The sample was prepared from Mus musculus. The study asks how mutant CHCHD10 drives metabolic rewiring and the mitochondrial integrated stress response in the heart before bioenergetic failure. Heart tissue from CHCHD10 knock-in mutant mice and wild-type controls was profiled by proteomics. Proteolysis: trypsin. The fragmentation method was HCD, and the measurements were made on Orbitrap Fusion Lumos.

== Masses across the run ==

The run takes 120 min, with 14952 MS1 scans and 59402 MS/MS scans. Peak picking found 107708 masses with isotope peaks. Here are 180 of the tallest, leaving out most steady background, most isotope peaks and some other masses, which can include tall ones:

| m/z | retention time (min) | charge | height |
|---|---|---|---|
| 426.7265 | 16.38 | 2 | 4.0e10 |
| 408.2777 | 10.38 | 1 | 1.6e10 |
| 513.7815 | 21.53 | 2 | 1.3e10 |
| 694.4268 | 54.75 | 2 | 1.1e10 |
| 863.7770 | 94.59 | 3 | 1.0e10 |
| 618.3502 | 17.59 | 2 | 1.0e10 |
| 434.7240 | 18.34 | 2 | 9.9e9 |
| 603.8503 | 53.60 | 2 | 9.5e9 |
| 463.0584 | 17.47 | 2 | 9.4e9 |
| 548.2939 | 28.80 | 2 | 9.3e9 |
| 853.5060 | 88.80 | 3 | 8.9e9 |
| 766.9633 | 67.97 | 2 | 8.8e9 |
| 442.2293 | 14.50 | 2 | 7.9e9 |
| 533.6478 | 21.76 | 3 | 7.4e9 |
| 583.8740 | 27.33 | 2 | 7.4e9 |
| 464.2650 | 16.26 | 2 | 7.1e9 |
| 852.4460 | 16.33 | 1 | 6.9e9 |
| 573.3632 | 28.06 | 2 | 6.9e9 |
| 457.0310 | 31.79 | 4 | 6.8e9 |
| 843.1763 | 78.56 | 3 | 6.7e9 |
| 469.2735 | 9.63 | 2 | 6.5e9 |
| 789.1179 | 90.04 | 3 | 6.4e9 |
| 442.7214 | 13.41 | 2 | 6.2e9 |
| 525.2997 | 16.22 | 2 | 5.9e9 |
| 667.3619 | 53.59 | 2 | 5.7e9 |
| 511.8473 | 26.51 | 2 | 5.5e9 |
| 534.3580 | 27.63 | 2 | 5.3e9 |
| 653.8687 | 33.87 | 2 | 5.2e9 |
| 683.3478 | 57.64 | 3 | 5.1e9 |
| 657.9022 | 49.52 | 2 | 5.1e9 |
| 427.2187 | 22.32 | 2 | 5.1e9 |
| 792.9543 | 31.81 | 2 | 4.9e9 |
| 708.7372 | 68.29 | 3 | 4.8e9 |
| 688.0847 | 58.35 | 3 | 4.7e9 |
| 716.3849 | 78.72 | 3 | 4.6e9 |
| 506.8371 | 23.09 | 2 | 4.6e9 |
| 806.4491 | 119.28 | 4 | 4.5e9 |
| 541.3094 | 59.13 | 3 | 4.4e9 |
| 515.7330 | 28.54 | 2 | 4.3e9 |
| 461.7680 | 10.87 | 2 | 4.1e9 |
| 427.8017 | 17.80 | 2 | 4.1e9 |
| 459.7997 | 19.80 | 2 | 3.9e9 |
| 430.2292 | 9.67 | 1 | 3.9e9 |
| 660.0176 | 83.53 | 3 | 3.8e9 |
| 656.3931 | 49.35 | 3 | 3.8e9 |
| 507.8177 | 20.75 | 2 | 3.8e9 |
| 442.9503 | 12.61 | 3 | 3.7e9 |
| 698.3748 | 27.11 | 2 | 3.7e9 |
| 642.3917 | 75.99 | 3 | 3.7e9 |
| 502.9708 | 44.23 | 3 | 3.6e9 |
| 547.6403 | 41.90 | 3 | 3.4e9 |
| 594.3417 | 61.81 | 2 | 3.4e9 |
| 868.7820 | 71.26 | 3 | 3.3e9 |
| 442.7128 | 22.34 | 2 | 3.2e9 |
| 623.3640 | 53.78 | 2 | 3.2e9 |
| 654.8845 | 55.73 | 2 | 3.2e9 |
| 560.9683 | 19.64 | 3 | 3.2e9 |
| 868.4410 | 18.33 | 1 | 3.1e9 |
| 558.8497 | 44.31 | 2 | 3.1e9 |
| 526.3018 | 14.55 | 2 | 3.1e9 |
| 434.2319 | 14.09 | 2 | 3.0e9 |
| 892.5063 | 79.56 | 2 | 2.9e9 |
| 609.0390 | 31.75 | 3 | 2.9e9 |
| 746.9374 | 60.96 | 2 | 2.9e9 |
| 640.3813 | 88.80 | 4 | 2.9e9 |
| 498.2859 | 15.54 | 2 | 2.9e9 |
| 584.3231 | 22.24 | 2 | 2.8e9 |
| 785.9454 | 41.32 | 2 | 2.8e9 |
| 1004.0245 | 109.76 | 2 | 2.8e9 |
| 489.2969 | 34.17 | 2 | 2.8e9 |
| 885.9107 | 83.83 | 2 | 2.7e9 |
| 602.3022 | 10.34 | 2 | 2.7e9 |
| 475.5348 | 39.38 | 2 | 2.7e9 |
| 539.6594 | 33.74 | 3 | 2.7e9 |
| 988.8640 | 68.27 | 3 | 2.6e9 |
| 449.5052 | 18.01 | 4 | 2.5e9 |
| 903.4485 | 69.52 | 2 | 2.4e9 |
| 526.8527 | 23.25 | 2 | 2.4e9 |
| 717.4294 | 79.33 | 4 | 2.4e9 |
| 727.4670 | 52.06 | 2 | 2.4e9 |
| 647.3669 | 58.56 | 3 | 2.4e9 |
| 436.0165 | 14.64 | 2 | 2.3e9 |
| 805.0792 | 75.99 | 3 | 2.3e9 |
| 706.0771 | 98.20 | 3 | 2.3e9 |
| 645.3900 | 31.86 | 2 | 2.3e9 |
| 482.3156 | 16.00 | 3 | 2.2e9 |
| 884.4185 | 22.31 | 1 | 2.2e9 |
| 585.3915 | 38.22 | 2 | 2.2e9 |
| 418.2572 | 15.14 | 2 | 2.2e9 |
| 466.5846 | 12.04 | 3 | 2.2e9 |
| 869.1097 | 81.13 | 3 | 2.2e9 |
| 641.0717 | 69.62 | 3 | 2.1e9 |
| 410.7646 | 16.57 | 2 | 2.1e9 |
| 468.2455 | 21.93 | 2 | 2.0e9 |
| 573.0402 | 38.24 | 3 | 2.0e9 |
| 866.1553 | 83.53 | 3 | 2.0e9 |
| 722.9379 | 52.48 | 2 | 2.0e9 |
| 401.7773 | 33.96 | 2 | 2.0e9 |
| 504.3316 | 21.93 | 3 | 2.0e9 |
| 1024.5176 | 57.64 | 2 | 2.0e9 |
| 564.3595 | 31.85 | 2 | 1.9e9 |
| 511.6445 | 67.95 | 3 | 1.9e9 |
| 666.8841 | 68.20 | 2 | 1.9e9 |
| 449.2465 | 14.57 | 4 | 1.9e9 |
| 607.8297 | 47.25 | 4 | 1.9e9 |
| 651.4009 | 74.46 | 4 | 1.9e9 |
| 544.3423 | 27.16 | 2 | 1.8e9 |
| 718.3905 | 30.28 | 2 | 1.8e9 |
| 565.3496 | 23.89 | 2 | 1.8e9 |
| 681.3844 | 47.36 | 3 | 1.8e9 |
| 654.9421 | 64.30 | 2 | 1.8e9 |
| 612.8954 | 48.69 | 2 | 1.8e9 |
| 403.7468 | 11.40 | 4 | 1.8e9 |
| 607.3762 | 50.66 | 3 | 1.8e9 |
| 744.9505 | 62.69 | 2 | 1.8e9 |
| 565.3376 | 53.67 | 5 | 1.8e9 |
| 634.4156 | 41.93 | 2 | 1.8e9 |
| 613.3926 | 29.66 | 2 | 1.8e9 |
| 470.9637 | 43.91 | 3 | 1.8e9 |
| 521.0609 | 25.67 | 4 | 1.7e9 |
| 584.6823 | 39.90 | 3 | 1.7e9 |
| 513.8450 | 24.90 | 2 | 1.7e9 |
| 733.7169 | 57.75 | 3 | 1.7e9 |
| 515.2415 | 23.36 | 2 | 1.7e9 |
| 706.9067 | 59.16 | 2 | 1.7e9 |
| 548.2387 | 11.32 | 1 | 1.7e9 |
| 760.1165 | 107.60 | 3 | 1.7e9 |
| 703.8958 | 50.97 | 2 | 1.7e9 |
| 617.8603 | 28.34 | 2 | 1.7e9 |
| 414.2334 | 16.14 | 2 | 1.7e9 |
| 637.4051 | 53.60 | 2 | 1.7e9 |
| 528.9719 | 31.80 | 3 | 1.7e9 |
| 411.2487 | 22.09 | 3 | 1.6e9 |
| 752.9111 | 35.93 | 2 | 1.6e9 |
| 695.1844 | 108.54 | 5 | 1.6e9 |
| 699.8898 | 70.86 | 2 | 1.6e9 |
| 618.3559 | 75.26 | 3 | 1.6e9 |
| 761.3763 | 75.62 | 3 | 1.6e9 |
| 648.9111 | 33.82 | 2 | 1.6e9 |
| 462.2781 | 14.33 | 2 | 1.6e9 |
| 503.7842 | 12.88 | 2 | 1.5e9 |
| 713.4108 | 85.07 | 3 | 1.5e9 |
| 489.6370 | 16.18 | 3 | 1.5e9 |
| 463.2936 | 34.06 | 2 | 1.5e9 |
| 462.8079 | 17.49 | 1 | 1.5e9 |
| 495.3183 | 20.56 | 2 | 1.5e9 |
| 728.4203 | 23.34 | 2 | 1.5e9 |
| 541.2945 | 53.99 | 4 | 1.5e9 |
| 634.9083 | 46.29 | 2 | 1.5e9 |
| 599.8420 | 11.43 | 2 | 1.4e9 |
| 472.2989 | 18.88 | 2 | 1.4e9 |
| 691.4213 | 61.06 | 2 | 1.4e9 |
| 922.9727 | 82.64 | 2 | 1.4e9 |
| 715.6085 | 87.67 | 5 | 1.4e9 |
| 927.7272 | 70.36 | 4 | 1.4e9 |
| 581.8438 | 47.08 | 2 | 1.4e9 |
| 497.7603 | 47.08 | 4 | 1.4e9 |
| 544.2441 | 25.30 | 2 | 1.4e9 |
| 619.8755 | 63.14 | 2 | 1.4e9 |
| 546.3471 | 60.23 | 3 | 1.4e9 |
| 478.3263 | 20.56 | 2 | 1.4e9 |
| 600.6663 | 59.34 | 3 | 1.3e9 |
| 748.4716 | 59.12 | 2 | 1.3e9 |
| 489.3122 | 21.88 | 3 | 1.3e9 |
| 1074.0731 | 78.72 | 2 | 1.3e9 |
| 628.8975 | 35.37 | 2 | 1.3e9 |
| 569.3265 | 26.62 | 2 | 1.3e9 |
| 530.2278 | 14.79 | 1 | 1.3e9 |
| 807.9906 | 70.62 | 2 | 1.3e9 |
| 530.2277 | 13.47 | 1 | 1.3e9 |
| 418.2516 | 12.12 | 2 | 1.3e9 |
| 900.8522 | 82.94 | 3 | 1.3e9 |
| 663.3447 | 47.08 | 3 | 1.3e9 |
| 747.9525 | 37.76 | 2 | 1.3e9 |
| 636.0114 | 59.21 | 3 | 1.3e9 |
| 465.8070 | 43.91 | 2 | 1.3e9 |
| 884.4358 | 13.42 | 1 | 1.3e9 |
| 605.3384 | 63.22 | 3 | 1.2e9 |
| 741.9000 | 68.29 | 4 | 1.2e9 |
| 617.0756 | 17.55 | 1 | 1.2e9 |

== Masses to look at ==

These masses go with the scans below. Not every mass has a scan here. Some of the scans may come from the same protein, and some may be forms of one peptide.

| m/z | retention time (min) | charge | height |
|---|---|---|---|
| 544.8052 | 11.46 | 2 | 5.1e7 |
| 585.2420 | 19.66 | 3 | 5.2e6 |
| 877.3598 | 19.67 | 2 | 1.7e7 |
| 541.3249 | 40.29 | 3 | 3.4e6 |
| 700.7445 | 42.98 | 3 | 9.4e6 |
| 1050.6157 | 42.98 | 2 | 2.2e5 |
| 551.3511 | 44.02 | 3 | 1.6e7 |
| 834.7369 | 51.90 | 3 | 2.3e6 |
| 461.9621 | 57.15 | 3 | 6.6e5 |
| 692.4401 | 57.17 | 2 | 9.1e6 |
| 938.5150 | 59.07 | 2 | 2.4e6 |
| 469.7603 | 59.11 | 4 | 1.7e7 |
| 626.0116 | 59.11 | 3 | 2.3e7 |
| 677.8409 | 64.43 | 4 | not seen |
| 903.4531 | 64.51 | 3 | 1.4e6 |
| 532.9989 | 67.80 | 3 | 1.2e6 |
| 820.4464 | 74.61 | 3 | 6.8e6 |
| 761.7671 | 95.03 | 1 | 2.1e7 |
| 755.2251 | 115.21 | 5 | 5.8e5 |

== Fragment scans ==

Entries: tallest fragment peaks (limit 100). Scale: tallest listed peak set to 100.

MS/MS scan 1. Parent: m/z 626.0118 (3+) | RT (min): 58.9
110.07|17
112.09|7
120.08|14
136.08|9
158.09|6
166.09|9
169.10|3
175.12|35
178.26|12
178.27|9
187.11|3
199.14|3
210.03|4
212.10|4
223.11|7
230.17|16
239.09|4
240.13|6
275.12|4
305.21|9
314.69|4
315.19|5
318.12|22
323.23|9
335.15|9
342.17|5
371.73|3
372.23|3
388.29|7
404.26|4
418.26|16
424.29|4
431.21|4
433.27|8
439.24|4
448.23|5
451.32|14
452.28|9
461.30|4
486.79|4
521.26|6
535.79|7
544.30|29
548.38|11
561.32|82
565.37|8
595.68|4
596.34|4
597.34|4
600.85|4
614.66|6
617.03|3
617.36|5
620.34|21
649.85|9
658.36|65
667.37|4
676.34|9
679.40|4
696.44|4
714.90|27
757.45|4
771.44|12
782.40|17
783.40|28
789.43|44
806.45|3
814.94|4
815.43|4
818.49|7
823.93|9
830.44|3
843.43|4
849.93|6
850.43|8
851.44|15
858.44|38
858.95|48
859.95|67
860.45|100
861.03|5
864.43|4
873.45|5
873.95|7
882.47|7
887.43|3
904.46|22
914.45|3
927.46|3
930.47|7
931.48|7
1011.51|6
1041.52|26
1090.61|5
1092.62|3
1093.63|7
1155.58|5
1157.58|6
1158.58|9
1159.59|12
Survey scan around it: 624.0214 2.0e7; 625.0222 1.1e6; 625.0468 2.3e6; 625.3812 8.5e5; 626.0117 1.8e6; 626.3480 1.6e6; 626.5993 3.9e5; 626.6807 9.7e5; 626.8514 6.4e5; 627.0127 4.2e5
Top hit: [+304.2071]-FLNRHDLDLIC[+57.0215]R 99%
Source protein: Serine/threonine-protein phosphatase PP1-beta catalytic subunit (Ppp1cb, P62141)
Peak annotations:
* 110.07 = immonium H
* 112.09 = immonium R-NH3
* 120.08 = immonium F
* 158.09 = y1-NH3
* 175.12 = y1
* 305.21 = intact tag
* 318.12 = y2-NH3
* 335.15 = y2
* 418.26 = b4^2+
* 424.29 = a1
* 431.21 = y3-NH3
* 448.23 = y3
* 452.28 = b1
* 486.79 = b5^2+
* 521.26 = y8^2+
* 535.79 = b6-NH3^2+
* 544.30 = b6^2+
* 561.32 = y4
* 565.37 = b2
* 600.85 = b7^2+
* 620.34 = p-NH3^3+
* 649.85 = b8-NH3^2+
* 658.36 = b8^2+
* 676.34 = y5
* 714.90 = b9^2+
* 771.44 = b10^2+
* 789.43 = y6
* 818.49 = b4-NH3
* 887.43 = y7-NH3
* 904.46 = y7
* 1041.52 = y8

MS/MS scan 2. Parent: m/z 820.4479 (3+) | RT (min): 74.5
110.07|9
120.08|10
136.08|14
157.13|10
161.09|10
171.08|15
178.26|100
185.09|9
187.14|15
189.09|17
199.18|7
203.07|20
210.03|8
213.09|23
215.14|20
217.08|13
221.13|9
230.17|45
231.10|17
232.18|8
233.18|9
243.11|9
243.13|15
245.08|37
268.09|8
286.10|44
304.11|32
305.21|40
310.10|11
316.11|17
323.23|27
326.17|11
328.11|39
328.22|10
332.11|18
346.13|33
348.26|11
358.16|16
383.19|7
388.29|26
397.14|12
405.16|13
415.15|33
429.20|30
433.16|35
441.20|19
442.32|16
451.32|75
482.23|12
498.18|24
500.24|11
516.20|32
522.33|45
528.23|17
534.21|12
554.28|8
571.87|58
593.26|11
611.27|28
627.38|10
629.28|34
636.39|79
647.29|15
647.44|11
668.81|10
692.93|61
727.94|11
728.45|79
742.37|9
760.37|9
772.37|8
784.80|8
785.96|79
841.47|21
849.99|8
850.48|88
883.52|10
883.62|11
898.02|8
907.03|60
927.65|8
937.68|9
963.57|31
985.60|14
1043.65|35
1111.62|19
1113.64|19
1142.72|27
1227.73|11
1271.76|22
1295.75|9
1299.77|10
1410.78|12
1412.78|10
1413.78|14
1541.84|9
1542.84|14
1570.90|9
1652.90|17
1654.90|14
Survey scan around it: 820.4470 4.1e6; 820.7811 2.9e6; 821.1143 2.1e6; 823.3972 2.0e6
Top hit: TSDETLLEDAIEVC[+57.0215]K[+304.2071]K[+304.2071] 99%
Source protein: Ubiquitin carboxyl-terminal hydrolase isozyme L3 (Uchl3, Q9JKB1)
Peak annotations:
* 161.09 = a2
* 171.08 = b2-H2O
* 187.14 = internal TL-CO
* 189.09 = b2
* 203.07 = internal SD
* 213.09 = internal ET-H2O
* 215.14 = internal TL
* 217.08 = internal DE-CO
* 231.10 = internal ET
* 243.13 = internal LE
* 245.08 = internal DE
* 286.10 = b3-H2O
* 304.11 = b3
* 305.21 = intact tag
* 316.11 = internal EDA
* 328.11 = internal DET-H2O
* 328.22 = internal TLL
* 332.11 = internal SDE
* 346.13 = internal DET
* 358.16 = internal LED
* 405.16 = a4
* 415.15 = b4-H2O
* 429.20 = internal LEDA
* 433.16 = b4
* 442.32 = y2^2+
* 451.32 = y1
* 516.20 = b5-H2O
* 522.33 = y3^2+
* 534.21 = b5
* 571.87 = y4^2+
* 627.38 = y5-H2O^2+
* 629.28 = b6-H2O
* 636.39 = y5^2+
* 647.29 = b6
* 692.93 = y6^2+
* 728.45 = y7^2+
* 742.37 = b7-H2O
* 760.37 = b7
* 785.96 = y8^2+
* 841.47 = y9-H2O^2+
* 850.48 = y9^2+
* 883.62 = y2
* 898.02 = y10-H2O^2+
* 907.03 = y10^2+
* 963.57 = y11^2+
* 1043.65 = y3
* 1142.72 = y4
* 1271.76 = y5

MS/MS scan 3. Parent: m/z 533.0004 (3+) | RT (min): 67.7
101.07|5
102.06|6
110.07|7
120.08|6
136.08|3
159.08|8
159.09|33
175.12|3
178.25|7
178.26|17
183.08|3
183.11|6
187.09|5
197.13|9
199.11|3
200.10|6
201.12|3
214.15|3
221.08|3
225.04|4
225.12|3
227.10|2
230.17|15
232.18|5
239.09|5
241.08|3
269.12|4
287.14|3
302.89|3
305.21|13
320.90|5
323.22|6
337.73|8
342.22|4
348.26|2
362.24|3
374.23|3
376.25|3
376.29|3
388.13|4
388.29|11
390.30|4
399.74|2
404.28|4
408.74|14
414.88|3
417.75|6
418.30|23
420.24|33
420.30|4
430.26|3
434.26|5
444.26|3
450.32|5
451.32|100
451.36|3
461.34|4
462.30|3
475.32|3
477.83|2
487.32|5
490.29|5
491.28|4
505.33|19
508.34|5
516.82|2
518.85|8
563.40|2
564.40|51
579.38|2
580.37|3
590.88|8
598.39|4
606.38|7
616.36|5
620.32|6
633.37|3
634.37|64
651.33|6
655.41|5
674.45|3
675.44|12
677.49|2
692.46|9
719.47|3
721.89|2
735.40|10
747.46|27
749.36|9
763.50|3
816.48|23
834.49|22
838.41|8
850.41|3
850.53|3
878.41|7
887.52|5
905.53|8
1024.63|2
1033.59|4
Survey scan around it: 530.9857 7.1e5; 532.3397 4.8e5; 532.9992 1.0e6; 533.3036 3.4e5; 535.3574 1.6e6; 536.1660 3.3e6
Top hit: [+304.2071]-LSELSAQLK[+304.2071] 99%
Source protein: Golgin subfamily A member 4 (Golga4, Q91VW5)
Peak annotations:
* 101.07 = immonium Q
* 102.06 = immonium E
* 159.08 = internal SA
* 183.11 = internal LS-H2O
* 200.10 = internal AQ
* 201.12 = internal LS
* 269.12 = internal SAQ-H2O
* 287.14 = internal SAQ
* 305.21 = intact tag
* 390.30 = a1
* 418.30 = b1
* 451.32 = y1
* 487.32 = b2-H2O
* 505.33 = b2
* 564.40 = y2
* 606.38 = a3
* 616.36 = b3-H2O
* 634.37 = b3
* 674.45 = y3-H2O
* 675.44 = y3-NH3
* 692.46 = y3
* 719.47 = a4
* 747.46 = b4
* 763.50 = y4
* 816.48 = b5-H2O
* 834.49 = b5
* 850.53 = y5
* 887.52 = b6-H2O
* 905.53 = b6
* 1033.59 = b7

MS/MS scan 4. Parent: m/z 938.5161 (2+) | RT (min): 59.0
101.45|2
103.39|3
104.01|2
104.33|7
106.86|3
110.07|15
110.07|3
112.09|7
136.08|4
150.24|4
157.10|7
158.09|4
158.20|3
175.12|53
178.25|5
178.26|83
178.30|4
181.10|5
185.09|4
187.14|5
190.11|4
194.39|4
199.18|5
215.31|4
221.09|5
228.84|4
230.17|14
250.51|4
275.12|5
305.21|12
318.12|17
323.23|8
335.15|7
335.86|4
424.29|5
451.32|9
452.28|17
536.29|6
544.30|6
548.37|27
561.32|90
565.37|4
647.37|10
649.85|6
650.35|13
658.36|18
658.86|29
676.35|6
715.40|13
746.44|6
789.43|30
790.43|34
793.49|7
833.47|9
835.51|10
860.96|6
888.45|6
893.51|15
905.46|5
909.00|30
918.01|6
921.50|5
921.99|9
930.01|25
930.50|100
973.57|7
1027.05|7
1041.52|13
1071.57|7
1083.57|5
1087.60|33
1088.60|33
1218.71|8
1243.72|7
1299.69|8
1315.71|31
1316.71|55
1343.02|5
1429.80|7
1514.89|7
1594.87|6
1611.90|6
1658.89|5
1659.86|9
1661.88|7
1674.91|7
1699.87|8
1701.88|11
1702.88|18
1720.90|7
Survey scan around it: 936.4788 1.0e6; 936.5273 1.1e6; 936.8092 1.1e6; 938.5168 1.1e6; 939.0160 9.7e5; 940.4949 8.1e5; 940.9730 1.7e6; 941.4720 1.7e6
Same neutral mass as scan 1, in a different charge state and at about the same time. The peaks in common include that scan's b6^2+, b8^2+, y1, y2, y4, y5, y6 and y8.
Top hit: [+304.2071]-FLNRHDLDLIC[+57.0215]R 99%
Source protein: Serine/threonine-protein phosphatase PP1-beta catalytic subunit (Ppp1cb, P62141)
Peak annotations:
* 110.07 = immonium H
* 112.09 = immonium R-NH3
* 158.09 = y1-NH3
* 175.12 = y1
* 305.21 = intact tag
* 318.12 = y2-NH3
* 335.15 = y2
* 424.29 = a1
* 452.28 = b1
* 544.30 = b6^2+
* 561.32 = y4
* 565.37 = b2
* 649.85 = b8-NH3^2+
* 658.36 = b8^2+
* 676.35 = y5
* 789.43 = y6
* 835.51 = b4
* 1041.52 = y8
* 1087.60 = b6
* 1088.60 = b6 isotope
* 1315.71 = b8

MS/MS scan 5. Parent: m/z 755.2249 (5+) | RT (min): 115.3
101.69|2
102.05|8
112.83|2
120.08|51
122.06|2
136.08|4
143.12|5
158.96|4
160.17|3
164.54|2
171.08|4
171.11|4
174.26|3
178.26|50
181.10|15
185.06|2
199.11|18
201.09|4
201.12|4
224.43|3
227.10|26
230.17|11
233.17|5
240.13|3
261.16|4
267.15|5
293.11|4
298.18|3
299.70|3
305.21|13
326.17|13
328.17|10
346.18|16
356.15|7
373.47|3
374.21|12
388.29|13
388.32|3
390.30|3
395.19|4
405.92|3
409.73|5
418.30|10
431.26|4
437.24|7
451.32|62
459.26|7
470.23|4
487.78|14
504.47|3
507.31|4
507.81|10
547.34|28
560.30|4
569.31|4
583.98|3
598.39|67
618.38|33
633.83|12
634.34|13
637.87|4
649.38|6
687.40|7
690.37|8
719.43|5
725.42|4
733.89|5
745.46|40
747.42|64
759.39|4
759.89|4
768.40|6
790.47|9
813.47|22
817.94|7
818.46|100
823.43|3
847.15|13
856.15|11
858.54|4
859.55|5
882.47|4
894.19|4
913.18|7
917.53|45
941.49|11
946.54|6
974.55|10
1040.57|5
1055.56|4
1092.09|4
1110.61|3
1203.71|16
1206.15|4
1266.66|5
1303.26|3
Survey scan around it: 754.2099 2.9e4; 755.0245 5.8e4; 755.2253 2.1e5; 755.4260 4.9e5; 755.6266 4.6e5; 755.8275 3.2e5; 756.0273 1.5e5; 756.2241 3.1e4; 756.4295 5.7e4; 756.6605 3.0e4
Top hit: [+304.2071]-LEAEAVPEVSEK[+304.2071]YEISSVPTFLFFK[+304.2071] 99%
Source protein: Glutaredoxin-3 (Glrx3, Q9CQM9)
Peak annotations:
* 102.05 = immonium E
* 120.08 = immonium F
* 136.08 = immonium Y
* 143.12 = internal AV-CO
* 171.11 = internal AV
* 181.10 = internal PT-H2O
* 199.11 = internal PT
* 201.09 = internal EA
* 201.12 = internal IS
* 227.10 = internal PE
* 233.17 = internal FL-CO
* 261.16 = internal FL
* 293.11 = internal YE
* 298.18 = internal VPT
* 299.70 = y2^2+
* 305.21 = intact tag
* 326.17 = internal VPE
* 328.17 = internal PTF-H2O
* 346.18 = internal PTF
* 390.30 = a1
* 418.30 = b1
* 451.32 = y1
* 459.26 = internal PTFL
* 547.34 = b2
* 598.39 = y2
* 618.38 = b3
* 649.38 = internal SEK[+304.2071]
* 719.43 = a4
* 725.42 = internal EK[+304.2071]Y
* 745.46 = y3
* 747.42 = b4
* 790.47 = a5
* 818.46 = b5
* 858.54 = y4
* 917.53 = b6
* 974.55 = internal PEVSEK[+304.2071]
* 1092.09 = b14^2+
* 1203.71 = y7

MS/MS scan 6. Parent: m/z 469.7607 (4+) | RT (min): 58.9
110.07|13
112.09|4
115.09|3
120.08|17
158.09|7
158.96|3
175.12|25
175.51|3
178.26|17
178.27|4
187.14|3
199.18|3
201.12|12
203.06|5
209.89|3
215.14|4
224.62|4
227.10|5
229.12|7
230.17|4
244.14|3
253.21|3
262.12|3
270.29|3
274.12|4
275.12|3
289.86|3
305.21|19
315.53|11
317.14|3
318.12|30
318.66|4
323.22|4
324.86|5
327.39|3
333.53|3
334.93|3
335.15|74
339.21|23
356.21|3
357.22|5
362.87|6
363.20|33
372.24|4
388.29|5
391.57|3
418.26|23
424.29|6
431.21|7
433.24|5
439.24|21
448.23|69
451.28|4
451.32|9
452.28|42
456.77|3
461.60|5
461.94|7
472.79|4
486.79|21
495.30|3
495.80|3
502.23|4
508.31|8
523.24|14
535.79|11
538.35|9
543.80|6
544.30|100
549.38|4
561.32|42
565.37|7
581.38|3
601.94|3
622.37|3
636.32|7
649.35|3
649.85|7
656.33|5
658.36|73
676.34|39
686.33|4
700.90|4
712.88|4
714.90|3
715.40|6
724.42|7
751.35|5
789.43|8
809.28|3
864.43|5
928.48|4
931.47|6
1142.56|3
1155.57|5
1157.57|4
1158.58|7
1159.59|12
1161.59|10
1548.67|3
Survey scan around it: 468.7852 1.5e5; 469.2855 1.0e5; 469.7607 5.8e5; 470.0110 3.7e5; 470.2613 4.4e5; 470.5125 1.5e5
Same neutral mass as scan 1, in a different charge state and at about the same time. The peaks in common include scan 1's b8^2+, b9^2+, y1, y2, y3, y4, y5 and y6.
Top hit: [+304.2071]-FLNRHDLDLIC[+57.0215]R 99%
Source protein: Serine/threonine-protein phosphatase PP1-beta catalytic subunit (Ppp1cb, P62141)
Peak annotations:
* 110.07 = immonium H
* 112.09 = immonium R-NH3
* 120.08 = immonium F
* 158.09 = y1-NH3
* 175.12 = y1
* 201.12 = internal DL-CO
* 224.62 = y3^2+
* 229.12 = internal DL
* 274.12 = internal IC[+57.0215]
* 305.21 = intact tag
* 317.14 = y2-H2O
* 318.12 = y2-NH3
* 324.86 = b5^3+
* 335.15 = y2
* 363.20 = b6^3+
* 418.26 = b4^2+
* 424.29 = a1
* 431.21 = y3-NH3
* 439.24 = b8^3+
* 448.23 = y3
* 452.28 = b1
* 486.79 = b5^2+
* 502.23 = internal DLIC[+57.0215]
* 523.24 = internal NRHD
* 535.79 = b6-NH3^2+
* 544.30 = b6^2+
* 561.32 = y4
* 565.37 = b2
* 649.35 = b8-H2O^2+
* 649.85 = b8-NH3^2+
* 656.33 = y10^2+
* 658.36 = b8^2+
* 676.34 = y5
* 712.88 = y11^2+
* 714.90 = b9^2+
* 789.43 = y6

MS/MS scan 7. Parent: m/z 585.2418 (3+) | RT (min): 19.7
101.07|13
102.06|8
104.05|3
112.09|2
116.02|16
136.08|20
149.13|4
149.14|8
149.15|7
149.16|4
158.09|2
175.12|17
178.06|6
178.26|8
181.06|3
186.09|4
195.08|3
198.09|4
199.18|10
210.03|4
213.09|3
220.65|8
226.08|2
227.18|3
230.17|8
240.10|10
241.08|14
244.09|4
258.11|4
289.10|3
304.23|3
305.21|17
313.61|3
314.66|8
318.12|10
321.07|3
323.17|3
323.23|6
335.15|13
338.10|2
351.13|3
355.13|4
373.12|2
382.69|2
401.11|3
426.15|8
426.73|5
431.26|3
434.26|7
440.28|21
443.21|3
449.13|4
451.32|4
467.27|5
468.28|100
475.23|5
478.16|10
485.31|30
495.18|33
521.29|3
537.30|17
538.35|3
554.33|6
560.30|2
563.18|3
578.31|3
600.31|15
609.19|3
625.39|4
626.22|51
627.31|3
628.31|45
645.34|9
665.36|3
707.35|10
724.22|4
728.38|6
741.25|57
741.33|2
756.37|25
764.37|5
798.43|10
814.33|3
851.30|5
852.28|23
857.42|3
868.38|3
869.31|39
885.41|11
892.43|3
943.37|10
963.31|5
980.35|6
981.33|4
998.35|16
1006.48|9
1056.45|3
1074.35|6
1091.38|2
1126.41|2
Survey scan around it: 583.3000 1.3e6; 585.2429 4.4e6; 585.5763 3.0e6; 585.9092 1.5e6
Top hit: [+304.2071]-YC[+57.0215]QEQDMC[+57.0215]C[+57.0215]R 99%
Source protein: Tubulointerstitial nephritis antigen-like (Tinagl1, Q99JR5)
Peak annotations:
* 101.07 = immonium Q
* 102.06 = immonium E
* 104.05 = immonium M
* 112.09 = immonium R-NH3
* 136.08 = immonium Y
* 158.09 = y1-NH3
* 175.12 = y1
* 240.10 = internal QE-H2O
* 244.09 = internal QD
* 258.11 = internal QE
* 289.10 = internal C[+57.0215]Q
* 305.21 = intact tag
* 313.61 = y4^2+
* 318.12 = y2-NH3
* 321.07 = internal C[+57.0215]C[+57.0215]
* 335.15 = y2
* 426.15 = y6-H2O^2+
* 440.28 = a1
* 468.28 = b1
* 478.16 = y3-NH3
* 495.18 = y3
* 600.31 = a2
* 609.19 = y4-NH3
* 626.22 = y4
* 628.31 = b2
* 724.22 = y5-NH3
* 728.38 = a3
* 741.25 = y5
* 756.37 = b3
* 851.30 = y6-H2O
* 852.28 = y6-NH3
* 857.42 = a4
* 868.38 = b4-NH3
* 869.31 = y6
* 885.41 = b4
* 980.35 = y7-H2O
* 981.33 = y7-NH3
* 998.35 = y7
* 1126.41 = y8

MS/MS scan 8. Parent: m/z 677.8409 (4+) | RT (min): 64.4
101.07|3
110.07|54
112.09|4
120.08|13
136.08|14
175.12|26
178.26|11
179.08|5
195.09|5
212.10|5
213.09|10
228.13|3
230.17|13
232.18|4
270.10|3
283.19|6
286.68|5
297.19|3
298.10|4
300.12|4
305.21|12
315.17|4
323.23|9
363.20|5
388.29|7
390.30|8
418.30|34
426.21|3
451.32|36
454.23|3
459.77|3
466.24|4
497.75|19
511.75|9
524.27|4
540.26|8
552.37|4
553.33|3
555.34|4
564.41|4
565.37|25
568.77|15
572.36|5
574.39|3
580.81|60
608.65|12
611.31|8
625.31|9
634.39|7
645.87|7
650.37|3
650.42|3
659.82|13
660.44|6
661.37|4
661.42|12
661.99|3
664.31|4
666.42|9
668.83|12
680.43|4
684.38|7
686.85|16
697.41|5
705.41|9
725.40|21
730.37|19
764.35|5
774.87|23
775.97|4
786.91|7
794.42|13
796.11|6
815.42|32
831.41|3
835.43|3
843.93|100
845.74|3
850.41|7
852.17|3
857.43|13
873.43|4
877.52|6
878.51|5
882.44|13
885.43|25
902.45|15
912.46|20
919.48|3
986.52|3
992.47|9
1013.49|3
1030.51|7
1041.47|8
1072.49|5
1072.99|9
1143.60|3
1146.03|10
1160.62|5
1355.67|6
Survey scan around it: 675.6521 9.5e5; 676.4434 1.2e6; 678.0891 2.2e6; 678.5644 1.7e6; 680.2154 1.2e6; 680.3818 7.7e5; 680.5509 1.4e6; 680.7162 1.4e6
Top hit: [+304.2071]-IFC[+57.0215]C[+57.0215]HGGLSPDLQSMEQIRR 99%
Source protein: Serine/threonine-protein phosphatase PP1-beta catalytic subunit (Ppp1cb, P62141) (or a close relative)
Peak annotations:
* 101.07 = immonium Q
* 110.07 = immonium H
* 112.09 = immonium R-NH3
* 120.08 = immonium F
* 175.12 = y1
* 195.09 = internal HG
* 213.09 = internal PD
* 228.13 = internal GGL
* 270.10 = internal C[+57.0215]H-CO
* 286.68 = y4^2+
* 298.10 = internal C[+57.0215]H
* 300.12 = internal SPD
* 305.21 = intact tag
* 315.17 = internal GGLS
* 390.30 = a1
* 418.30 = b1
* 454.23 = internal PDLQ
* 511.75 = b5^2+
* 524.27 = y8^2+
* 540.26 = b6^2+
* 555.34 = y4-NH3
* 565.37 = b2
* 568.77 = b7^2+
* 572.36 = y4
* 580.81 = y9^2+
* 608.65 = y16^3+
* 625.31 = b8^2+
* 659.82 = b9-H2O^2+
* 661.99 = y17^3+
* 668.83 = b9^2+
* 684.38 = y5-NH3
* 686.85 = y11^2+
* 697.41 = a3
* 725.40 = b3
* 730.37 = y12^2+
* 764.35 = y19^3+
* 774.87 = b11^2+
* 786.91 = y13^2+
* 815.42 = y14^2+
* 831.41 = b12^2+
* 835.43 = y15-NH3^2+
* 843.93 = y15^2+
* 857.43 = a4
* 885.43 = b4
* 902.45 = y7-NH3
* 912.46 = y16^2+
* 919.48 = y7
* 992.47 = y17^2+
* 1030.51 = y8-NH3
* 1072.49 = y18^2+
* 1072.99 = y18^2+ isotope
* 1143.60 = y9-NH3
* 1146.03 = y19^2+
* 1160.62 = y9
* 1355.67 = y11-NH3

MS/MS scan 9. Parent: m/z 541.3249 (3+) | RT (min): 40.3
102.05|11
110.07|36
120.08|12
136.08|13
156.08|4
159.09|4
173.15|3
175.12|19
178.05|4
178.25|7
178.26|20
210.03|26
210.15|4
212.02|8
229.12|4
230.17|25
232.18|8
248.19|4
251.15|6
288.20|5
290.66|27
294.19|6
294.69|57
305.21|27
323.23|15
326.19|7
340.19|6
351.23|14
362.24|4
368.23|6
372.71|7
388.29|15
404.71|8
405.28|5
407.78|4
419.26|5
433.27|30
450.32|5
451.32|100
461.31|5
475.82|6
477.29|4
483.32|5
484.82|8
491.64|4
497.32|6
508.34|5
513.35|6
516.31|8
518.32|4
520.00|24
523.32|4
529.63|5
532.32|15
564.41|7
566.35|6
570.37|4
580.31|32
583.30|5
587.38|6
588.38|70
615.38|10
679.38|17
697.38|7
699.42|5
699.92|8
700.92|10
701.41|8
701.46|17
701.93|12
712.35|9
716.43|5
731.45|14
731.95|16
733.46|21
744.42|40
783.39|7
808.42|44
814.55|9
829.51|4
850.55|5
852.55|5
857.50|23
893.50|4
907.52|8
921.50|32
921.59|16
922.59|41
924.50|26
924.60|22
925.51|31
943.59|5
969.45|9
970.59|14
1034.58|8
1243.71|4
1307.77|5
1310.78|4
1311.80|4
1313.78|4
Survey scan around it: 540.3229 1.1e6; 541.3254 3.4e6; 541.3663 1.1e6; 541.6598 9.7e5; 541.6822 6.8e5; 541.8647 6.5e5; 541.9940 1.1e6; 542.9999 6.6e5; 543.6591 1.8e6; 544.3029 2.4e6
Top hit: [+304.2071]-QM[+15.9949]VEILHK[+304.2071] 99%
Source protein: Glutaredoxin-3 (Glrx3, Q9CQM9)
Peak annotations:
* 102.05 = immonium E
* 110.07 = immonium H
* 294.69 = y2^2+
* 305.21 = intact tag
* 351.23 = y3^2+
* 405.28 = a1
* 407.78 = y4^2+
* 433.27 = b1
* 451.32 = y1
* 516.31 = b2-CH4SO
* 520.00 = p-CH4SO^3+
* 570.37 = y2-H2O
* 580.31 = b2
* 588.38 = y2
* 615.38 = b3-CH4SO
* 679.38 = b3
* 701.46 = y3
* 744.42 = b4-CH4SO
* 808.42 = b4
* 814.55 = y4
* 857.50 = b5-CH4SO
* 893.50 = a5
* 921.50 = b5
* 943.59 = y5
* 970.59 = b6-CH4SO
* 1034.58 = b6

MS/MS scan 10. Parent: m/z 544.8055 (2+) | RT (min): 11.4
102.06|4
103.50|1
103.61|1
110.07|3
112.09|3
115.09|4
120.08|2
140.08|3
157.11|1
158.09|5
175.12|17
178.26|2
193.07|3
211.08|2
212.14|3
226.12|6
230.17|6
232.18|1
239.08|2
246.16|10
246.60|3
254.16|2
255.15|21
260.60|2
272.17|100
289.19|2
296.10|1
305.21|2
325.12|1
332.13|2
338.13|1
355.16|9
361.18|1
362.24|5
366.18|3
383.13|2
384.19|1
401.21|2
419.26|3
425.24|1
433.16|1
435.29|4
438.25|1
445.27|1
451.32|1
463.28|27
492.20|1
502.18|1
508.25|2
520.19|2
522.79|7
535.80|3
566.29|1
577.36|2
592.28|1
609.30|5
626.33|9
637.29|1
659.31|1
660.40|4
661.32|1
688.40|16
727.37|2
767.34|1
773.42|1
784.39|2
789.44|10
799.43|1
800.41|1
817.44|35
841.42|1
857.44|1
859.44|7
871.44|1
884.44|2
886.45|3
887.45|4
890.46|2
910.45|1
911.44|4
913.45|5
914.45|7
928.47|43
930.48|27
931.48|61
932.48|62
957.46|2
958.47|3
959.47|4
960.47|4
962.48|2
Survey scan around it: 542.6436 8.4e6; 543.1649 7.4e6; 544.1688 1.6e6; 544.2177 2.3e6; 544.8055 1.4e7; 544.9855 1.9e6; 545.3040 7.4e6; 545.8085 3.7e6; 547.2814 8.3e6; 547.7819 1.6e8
Top hit: [+304.2071]-GTPQEPR 99%
Source protein: Glutaredoxin-3 (Glrx3, Q9CQM9)
Peak annotations:
* 102.06 = immonium E
* 112.09 = immonium R-NH3
* 157.11 = y1-H2O
* 158.09 = y1-NH3
* 175.12 = y1
* 254.16 = y2-H2O
* 255.15 = y2-NH3
* 272.17 = y2
* 305.21 = intact tag
* 355.16 = internal PQE
* 362.24 = b1
* 384.19 = y3-NH3
* 401.21 = y3
* 435.29 = a2
* 445.27 = b2-H2O
* 463.28 = b2
* 535.80 = p-H2O^2+
* 609.30 = y5-NH3
* 626.33 = y5
* 660.40 = a4
* 688.40 = b4
* 727.37 = y6
* 789.44 = a5
* 799.43 = b5-H2O
* 800.41 = b5-NH3
* 817.44 = b5

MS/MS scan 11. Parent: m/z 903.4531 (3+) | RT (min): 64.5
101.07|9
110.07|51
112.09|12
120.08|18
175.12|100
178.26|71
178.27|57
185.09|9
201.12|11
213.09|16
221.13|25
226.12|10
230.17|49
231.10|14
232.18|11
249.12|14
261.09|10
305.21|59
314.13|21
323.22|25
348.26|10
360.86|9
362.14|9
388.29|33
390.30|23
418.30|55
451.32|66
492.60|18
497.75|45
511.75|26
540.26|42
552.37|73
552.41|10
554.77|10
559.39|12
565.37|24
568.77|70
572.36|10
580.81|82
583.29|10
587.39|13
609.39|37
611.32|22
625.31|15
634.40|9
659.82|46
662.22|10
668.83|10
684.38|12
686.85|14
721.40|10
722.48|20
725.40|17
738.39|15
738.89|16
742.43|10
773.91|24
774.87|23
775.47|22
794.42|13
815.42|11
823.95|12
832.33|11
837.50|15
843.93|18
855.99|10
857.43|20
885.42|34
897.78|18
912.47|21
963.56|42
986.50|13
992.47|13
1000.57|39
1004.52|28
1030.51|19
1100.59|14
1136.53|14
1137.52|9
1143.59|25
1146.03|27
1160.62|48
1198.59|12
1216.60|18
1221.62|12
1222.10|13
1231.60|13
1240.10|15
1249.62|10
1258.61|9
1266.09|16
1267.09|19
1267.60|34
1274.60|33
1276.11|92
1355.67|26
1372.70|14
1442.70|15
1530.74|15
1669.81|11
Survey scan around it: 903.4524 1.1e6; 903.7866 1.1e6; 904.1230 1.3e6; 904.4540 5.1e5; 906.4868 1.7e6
Same neutral mass as scan 8, in a different charge state and at about the same time. Shared peaks include scan 8's y9, y9^2+, y11^2+, y14^2+, y15^2+, y16^2+, y17^2+ and y19^2+.
Top hit: [+304.2071]-IFC[+57.0215]C[+57.0215]HGGLSPDLQSMEQIRR 99%
Source protein: Serine/threonine-protein phosphatase PP1-beta catalytic subunit (Ppp1cb, P62141) (or a close relative)
Peak annotations:
* 101.07 = immonium Q
* 110.07 = immonium H
* 112.09 = immonium R-NH3
* 120.08 = immonium F
* 175.12 = y1
* 185.09 = internal SP
* 201.12 = internal LS
* 213.09 = internal PD
* 261.09 = internal ME
* 305.21 = intact tag
* 390.30 = a1
* 418.30 = b1
* 511.75 = b5^2+
* 540.26 = b6^2+
* 565.37 = b2
* 568.77 = b7^2+
* 572.36 = y4
* 580.81 = y9^2+
* 625.31 = b8^2+
* 659.82 = b9-H2O^2+
* 668.83 = b9^2+
* 684.38 = y5-NH3
* 686.85 = y11^2+
* 725.40 = b3
* 774.87 = b11^2+
* 815.42 = y14^2+
* 843.93 = y15^2+
* 857.43 = a4
* 885.42 = b4
* 897.78 = p-NH3^3+
* 912.47 = y16^2+
* 992.47 = y17^2+
* 1030.51 = y8-NH3
* 1136.53 = b7
* 1137.52 = y19-NH3^2+
* 1143.59 = y9-NH3
* 1146.03 = y19^2+
* 1160.62 = y9
* 1221.62 = a8
* 1231.60 = b8-H2O
* 1249.62 = b8
* 1258.61 = y10-NH3
* 1355.67 = y11-NH3
* 1372.70 = y11
* 1442.70 = y12-NH3

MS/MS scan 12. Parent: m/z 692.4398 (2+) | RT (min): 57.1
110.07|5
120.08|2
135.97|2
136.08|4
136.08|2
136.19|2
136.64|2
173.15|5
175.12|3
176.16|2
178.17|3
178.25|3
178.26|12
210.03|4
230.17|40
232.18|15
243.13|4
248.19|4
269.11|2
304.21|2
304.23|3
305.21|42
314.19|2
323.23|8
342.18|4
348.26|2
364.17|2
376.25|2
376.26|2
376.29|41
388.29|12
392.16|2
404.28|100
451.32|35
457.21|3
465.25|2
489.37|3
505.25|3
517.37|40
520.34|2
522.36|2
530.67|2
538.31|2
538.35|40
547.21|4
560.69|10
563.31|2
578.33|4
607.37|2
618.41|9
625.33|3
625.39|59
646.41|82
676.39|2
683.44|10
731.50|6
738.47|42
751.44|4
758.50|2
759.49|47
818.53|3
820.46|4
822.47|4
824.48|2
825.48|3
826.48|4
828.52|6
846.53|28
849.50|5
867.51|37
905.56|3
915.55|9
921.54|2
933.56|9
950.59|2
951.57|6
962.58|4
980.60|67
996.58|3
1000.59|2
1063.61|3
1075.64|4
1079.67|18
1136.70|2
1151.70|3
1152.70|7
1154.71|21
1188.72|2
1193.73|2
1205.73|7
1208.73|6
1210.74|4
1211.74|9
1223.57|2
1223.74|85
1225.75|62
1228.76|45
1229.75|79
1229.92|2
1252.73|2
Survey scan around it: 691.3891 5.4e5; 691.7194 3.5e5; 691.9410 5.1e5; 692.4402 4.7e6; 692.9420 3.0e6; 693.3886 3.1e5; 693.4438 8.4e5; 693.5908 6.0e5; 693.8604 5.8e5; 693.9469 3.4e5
Top hit: [+304.2071]-VLELSSK[+304.2071] 99%
Source protein: Myocardial zonula adherens protein (Myzap, Q3UIJ9)
Peak annotations:
* 243.13 = internal LE
* 305.21 = intact tag
* 376.29 = a1
* 404.28 = b1
* 451.32 = y1
* 489.37 = a2
* 517.37 = b2
* 520.34 = y2-H2O
* 538.35 = y2
* 607.37 = y3-H2O
* 618.41 = a3
* 625.39 = y3
* 646.41 = b3
* 683.44 = p-H2O^2+
* 731.50 = a4
* 738.47 = y4
* 759.49 = b4
* 818.53 = a5
* 828.52 = b5-H2O
* 846.53 = b5
* 849.50 = y5-H2O
* 867.51 = y5
* 905.56 = a6
* 915.55 = b6-H2O
* 933.56 = b6
* 962.58 = y6-H2O
* 980.60 = y6

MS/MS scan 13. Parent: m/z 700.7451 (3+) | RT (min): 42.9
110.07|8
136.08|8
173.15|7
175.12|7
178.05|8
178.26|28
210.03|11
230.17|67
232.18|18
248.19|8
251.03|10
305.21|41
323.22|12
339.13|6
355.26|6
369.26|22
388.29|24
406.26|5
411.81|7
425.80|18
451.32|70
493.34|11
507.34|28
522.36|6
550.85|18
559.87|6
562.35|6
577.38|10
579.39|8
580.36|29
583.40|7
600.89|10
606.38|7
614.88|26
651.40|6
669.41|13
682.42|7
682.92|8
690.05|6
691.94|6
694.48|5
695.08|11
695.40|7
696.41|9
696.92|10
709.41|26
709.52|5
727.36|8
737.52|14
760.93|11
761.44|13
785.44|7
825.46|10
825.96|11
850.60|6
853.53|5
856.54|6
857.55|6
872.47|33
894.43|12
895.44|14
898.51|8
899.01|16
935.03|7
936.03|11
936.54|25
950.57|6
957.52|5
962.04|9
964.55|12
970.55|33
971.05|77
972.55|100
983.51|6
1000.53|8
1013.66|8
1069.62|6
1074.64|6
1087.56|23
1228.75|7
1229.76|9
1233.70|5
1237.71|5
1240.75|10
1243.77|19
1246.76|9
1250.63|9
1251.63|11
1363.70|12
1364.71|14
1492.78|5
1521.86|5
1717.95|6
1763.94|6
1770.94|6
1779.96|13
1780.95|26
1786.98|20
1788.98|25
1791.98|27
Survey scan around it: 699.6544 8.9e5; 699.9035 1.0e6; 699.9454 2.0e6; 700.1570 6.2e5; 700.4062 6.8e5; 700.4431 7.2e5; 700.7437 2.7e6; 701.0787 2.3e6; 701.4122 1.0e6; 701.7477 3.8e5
Top hit: [+304.2071]-K[+304.2071]LYSQYEEK[+304.2071] 99%
Source protein: Myocardial zonula adherens protein (Myzap, Q3UIJ9)
Peak annotations:
* 136.08 = immonium Y
* 305.21 = intact tag
* 369.26 = b1^2+
* 425.80 = b2^2+
* 451.32 = y1
* 507.34 = b3^2+
* 550.85 = b4^2+
* 562.35 = y2-H2O
* 580.36 = y2
* 614.88 = b5^2+
* 696.41 = b6^2+
* 696.92 = b6^2+ isotope
* 709.41 = y3
* 709.52 = a1
* 737.52 = b1
* 760.93 = b7^2+
* 761.44 = b7^2+ isotope
* 825.46 = b8^2+
* 825.96 = b8^2+ isotope
* 850.60 = b2
* 872.47 = y4
* 1000.53 = y5
* 1013.66 = b3
* 1087.56 = y6
* 1228.75 = b5
* 1229.76 = b5 isotope
* 1250.63 = y7
* 1251.63 = y7 isotope
* 1363.70 = y8
* 1364.71 = y8 isotope

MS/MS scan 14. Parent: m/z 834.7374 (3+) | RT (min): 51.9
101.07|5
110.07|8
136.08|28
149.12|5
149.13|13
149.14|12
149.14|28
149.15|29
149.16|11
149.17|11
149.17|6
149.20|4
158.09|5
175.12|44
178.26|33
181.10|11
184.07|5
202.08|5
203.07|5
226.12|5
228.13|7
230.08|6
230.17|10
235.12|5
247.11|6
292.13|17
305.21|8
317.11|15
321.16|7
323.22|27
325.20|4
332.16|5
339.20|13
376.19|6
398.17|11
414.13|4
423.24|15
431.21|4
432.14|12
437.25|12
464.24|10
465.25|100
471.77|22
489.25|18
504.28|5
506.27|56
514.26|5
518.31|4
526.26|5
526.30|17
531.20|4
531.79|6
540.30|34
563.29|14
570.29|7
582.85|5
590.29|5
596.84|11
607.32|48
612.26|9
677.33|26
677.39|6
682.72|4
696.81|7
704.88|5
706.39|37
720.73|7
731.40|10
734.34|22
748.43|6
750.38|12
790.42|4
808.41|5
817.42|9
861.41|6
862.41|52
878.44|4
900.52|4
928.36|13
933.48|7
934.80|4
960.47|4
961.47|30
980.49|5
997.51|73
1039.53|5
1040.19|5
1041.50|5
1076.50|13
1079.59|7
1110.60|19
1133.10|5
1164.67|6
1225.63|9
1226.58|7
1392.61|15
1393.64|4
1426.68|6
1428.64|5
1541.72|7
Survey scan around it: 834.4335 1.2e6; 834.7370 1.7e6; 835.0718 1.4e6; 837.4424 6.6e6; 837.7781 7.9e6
Top hit: [+304.2071]-C[+57.0215]PN[+0.9840]GQVDSNDIYQVTPAYR 98%
Source protein: Tubulointerstitial nephritis antigen-like (Tinagl1, Q99JR5)
Peak annotations:
* 101.07 = immonium Q
* 136.08 = immonium Y
* 158.09 = y1-NH3
* 175.12 = y1
* 184.07 = internal SN-H2O
* 202.08 = internal SN
* 203.07 = internal DS
* 228.13 = internal QV
* 230.08 = internal ND
* 292.13 = internal YQ
* 305.21 = intact tag
* 317.11 = internal DSN
* 321.16 = y2-NH3
* 332.16 = internal PAY
* 398.17 = internal PN[+0.9840]GQ
* 432.14 = internal DSND
* 437.25 = a1
* 465.25 = b1
* 489.25 = y4-NH3
* 504.28 = internal IYQV
* 506.27 = y4
* 590.29 = y5-NH3
* 607.32 = y5
* 612.26 = internal PN[+0.9840]GQVD
* 677.33 = b3
* 706.39 = y6
* 734.34 = b4
* 817.42 = y7-NH3
* 862.41 = b5
* 933.48 = a6
* 961.47 = b6
* 980.49 = y8-NH3
* 997.51 = y8
* 1076.50 = b7
* 1110.60 = y9
* 1225.63 = y10
* 1392.61 = b10
* 1541.72 = y13

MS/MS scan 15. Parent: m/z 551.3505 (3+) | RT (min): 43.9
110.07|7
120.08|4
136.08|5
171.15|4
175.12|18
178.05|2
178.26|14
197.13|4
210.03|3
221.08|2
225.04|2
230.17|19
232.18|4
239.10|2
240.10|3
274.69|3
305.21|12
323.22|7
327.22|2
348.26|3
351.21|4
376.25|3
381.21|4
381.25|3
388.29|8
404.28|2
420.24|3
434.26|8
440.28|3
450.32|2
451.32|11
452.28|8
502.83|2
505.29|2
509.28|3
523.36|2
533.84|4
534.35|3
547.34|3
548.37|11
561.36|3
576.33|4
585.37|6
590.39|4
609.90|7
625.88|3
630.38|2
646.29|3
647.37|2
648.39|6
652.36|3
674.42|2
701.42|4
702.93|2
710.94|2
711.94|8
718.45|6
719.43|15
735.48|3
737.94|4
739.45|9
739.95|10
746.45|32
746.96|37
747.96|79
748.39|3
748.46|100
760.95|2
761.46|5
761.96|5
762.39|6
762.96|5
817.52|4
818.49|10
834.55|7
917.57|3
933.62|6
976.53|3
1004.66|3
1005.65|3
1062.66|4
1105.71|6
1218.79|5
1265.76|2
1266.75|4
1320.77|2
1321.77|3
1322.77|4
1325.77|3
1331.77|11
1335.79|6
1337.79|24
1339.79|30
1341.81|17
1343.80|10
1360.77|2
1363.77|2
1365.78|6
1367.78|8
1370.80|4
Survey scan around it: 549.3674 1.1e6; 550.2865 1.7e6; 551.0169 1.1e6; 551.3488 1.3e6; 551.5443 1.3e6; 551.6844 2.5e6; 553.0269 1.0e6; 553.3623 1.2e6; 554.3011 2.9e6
Top hit: [+304.2071]-ELTAVVQK[+304.2071]R 99%
Source protein: Small ribosomal subunit protein uS3 (Rps3, P62908)
Peak annotations:
* 175.12 = y1
* 305.21 = intact tag
* 434.26 = b1
* 502.83 = y6^2+
* 547.34 = b2
* 590.39 = y2-NH3
* 609.90 = y8^2+
* 630.38 = b3-H2O
* 648.39 = b3
* 718.45 = y3-NH3
* 719.43 = b4
* 735.48 = y3
* 817.52 = y4-NH3
* 818.49 = b5
* 834.55 = y4
* 933.62 = y5
* 1004.66 = y6
* 1105.71 = y7
* 1218.79 = y8

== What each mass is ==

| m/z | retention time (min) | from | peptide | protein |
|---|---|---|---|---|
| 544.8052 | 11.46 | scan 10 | [+304.2071]-GTPQEPR | Glrx3 |
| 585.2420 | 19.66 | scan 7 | [+304.2071]-YC[+57.0215]QEQDMC[+57.0215]C[+57.0215]R | Tinagl1 |
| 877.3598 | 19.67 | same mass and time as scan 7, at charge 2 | [+304.2071]-YC[+57.0215]QEQDMC[+57.0215]C[+57.0215]R | Tinagl1 |
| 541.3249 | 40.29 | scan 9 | [+304.2071]-QM[+15.9949]VEILHK[+304.2071] | Glrx3 |
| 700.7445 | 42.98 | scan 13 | [+304.2071]-K[+304.2071]LYSQYEEK[+304.2071] | Myzap |
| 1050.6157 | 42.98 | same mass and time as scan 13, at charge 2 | [+304.2071]-K[+304.2071]LYSQYEEK[+304.2071] | Myzap |
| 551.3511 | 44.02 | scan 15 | [+304.2071]-ELTAVVQK[+304.2071]R | Rps3 |
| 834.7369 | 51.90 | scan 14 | [+304.2071]-C[+57.0215]PN[+0.9840]GQVDSNDIYQVTPAYR | Tinagl1 |
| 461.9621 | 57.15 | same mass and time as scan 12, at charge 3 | [+304.2071]-VLELSSK[+304.2071] | Myzap |
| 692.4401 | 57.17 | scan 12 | [+304.2071]-VLELSSK[+304.2071] | Myzap |
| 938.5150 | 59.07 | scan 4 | [+304.2071]-FLNRHDLDLIC[+57.0215]R | Ppp1cb |
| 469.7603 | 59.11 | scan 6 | [+304.2071]-FLNRHDLDLIC[+57.0215]R | Ppp1cb |
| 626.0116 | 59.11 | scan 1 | [+304.2071]-FLNRHDLDLIC[+57.0215]R | Ppp1cb |
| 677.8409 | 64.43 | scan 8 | [+304.2071]-IFC[+57.0215]C[+57.0215]HGGLSPDLQSMEQIRR | Ppp1cb (or a close relative) |
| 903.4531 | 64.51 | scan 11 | [+304.2071]-IFC[+57.0215]C[+57.0215]HGGLSPDLQSMEQIRR | Ppp1cb (or a close relative) |
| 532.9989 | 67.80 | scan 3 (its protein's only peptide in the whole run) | [+304.2071]-LSELSAQLK[+304.2071] | Golga4 (rests on one peptide) |
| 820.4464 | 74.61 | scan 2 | TSDETLLEDAIEVC[+57.0215]K[+304.2071]K[+304.2071] | Uchl3 |
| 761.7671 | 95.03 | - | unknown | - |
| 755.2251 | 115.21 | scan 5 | [+304.2071]-LEAEAVPEVSEK[+304.2071]YEISSVPTFLFFK[+304.2071] | Glrx3 |

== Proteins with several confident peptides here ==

- Scans 1, 4, 6, 8 and 11: 2 peptides of Serine/threonine-protein phosphatase PP1-beta catalytic subunit (Ppp1cb, P62141). These scans cover residues 168-187 and 234-245 of its 327 residues. 1 of the peptides could also come from a close relative.
- Scans 5, 9 and 10: 3 peptides of Glutaredoxin-3 (Glrx3, Q9CQM9). These scans cover residues 70-94, 154-160 and 166-173 of its 337 residues.
- Scans 7 and 14: 2 peptides of Tubulointerstitial nephritis antigen-like (Tinagl1, Q99JR5). These scans cover residues 46-55 and 326-344 of its 466 residues.
- Scans 12 and 13: 2 peptides of Myocardial zonula adherens protein (Myzap, Q3UIJ9). These scans cover residues 244-252 and 456-462 of its 466 residues.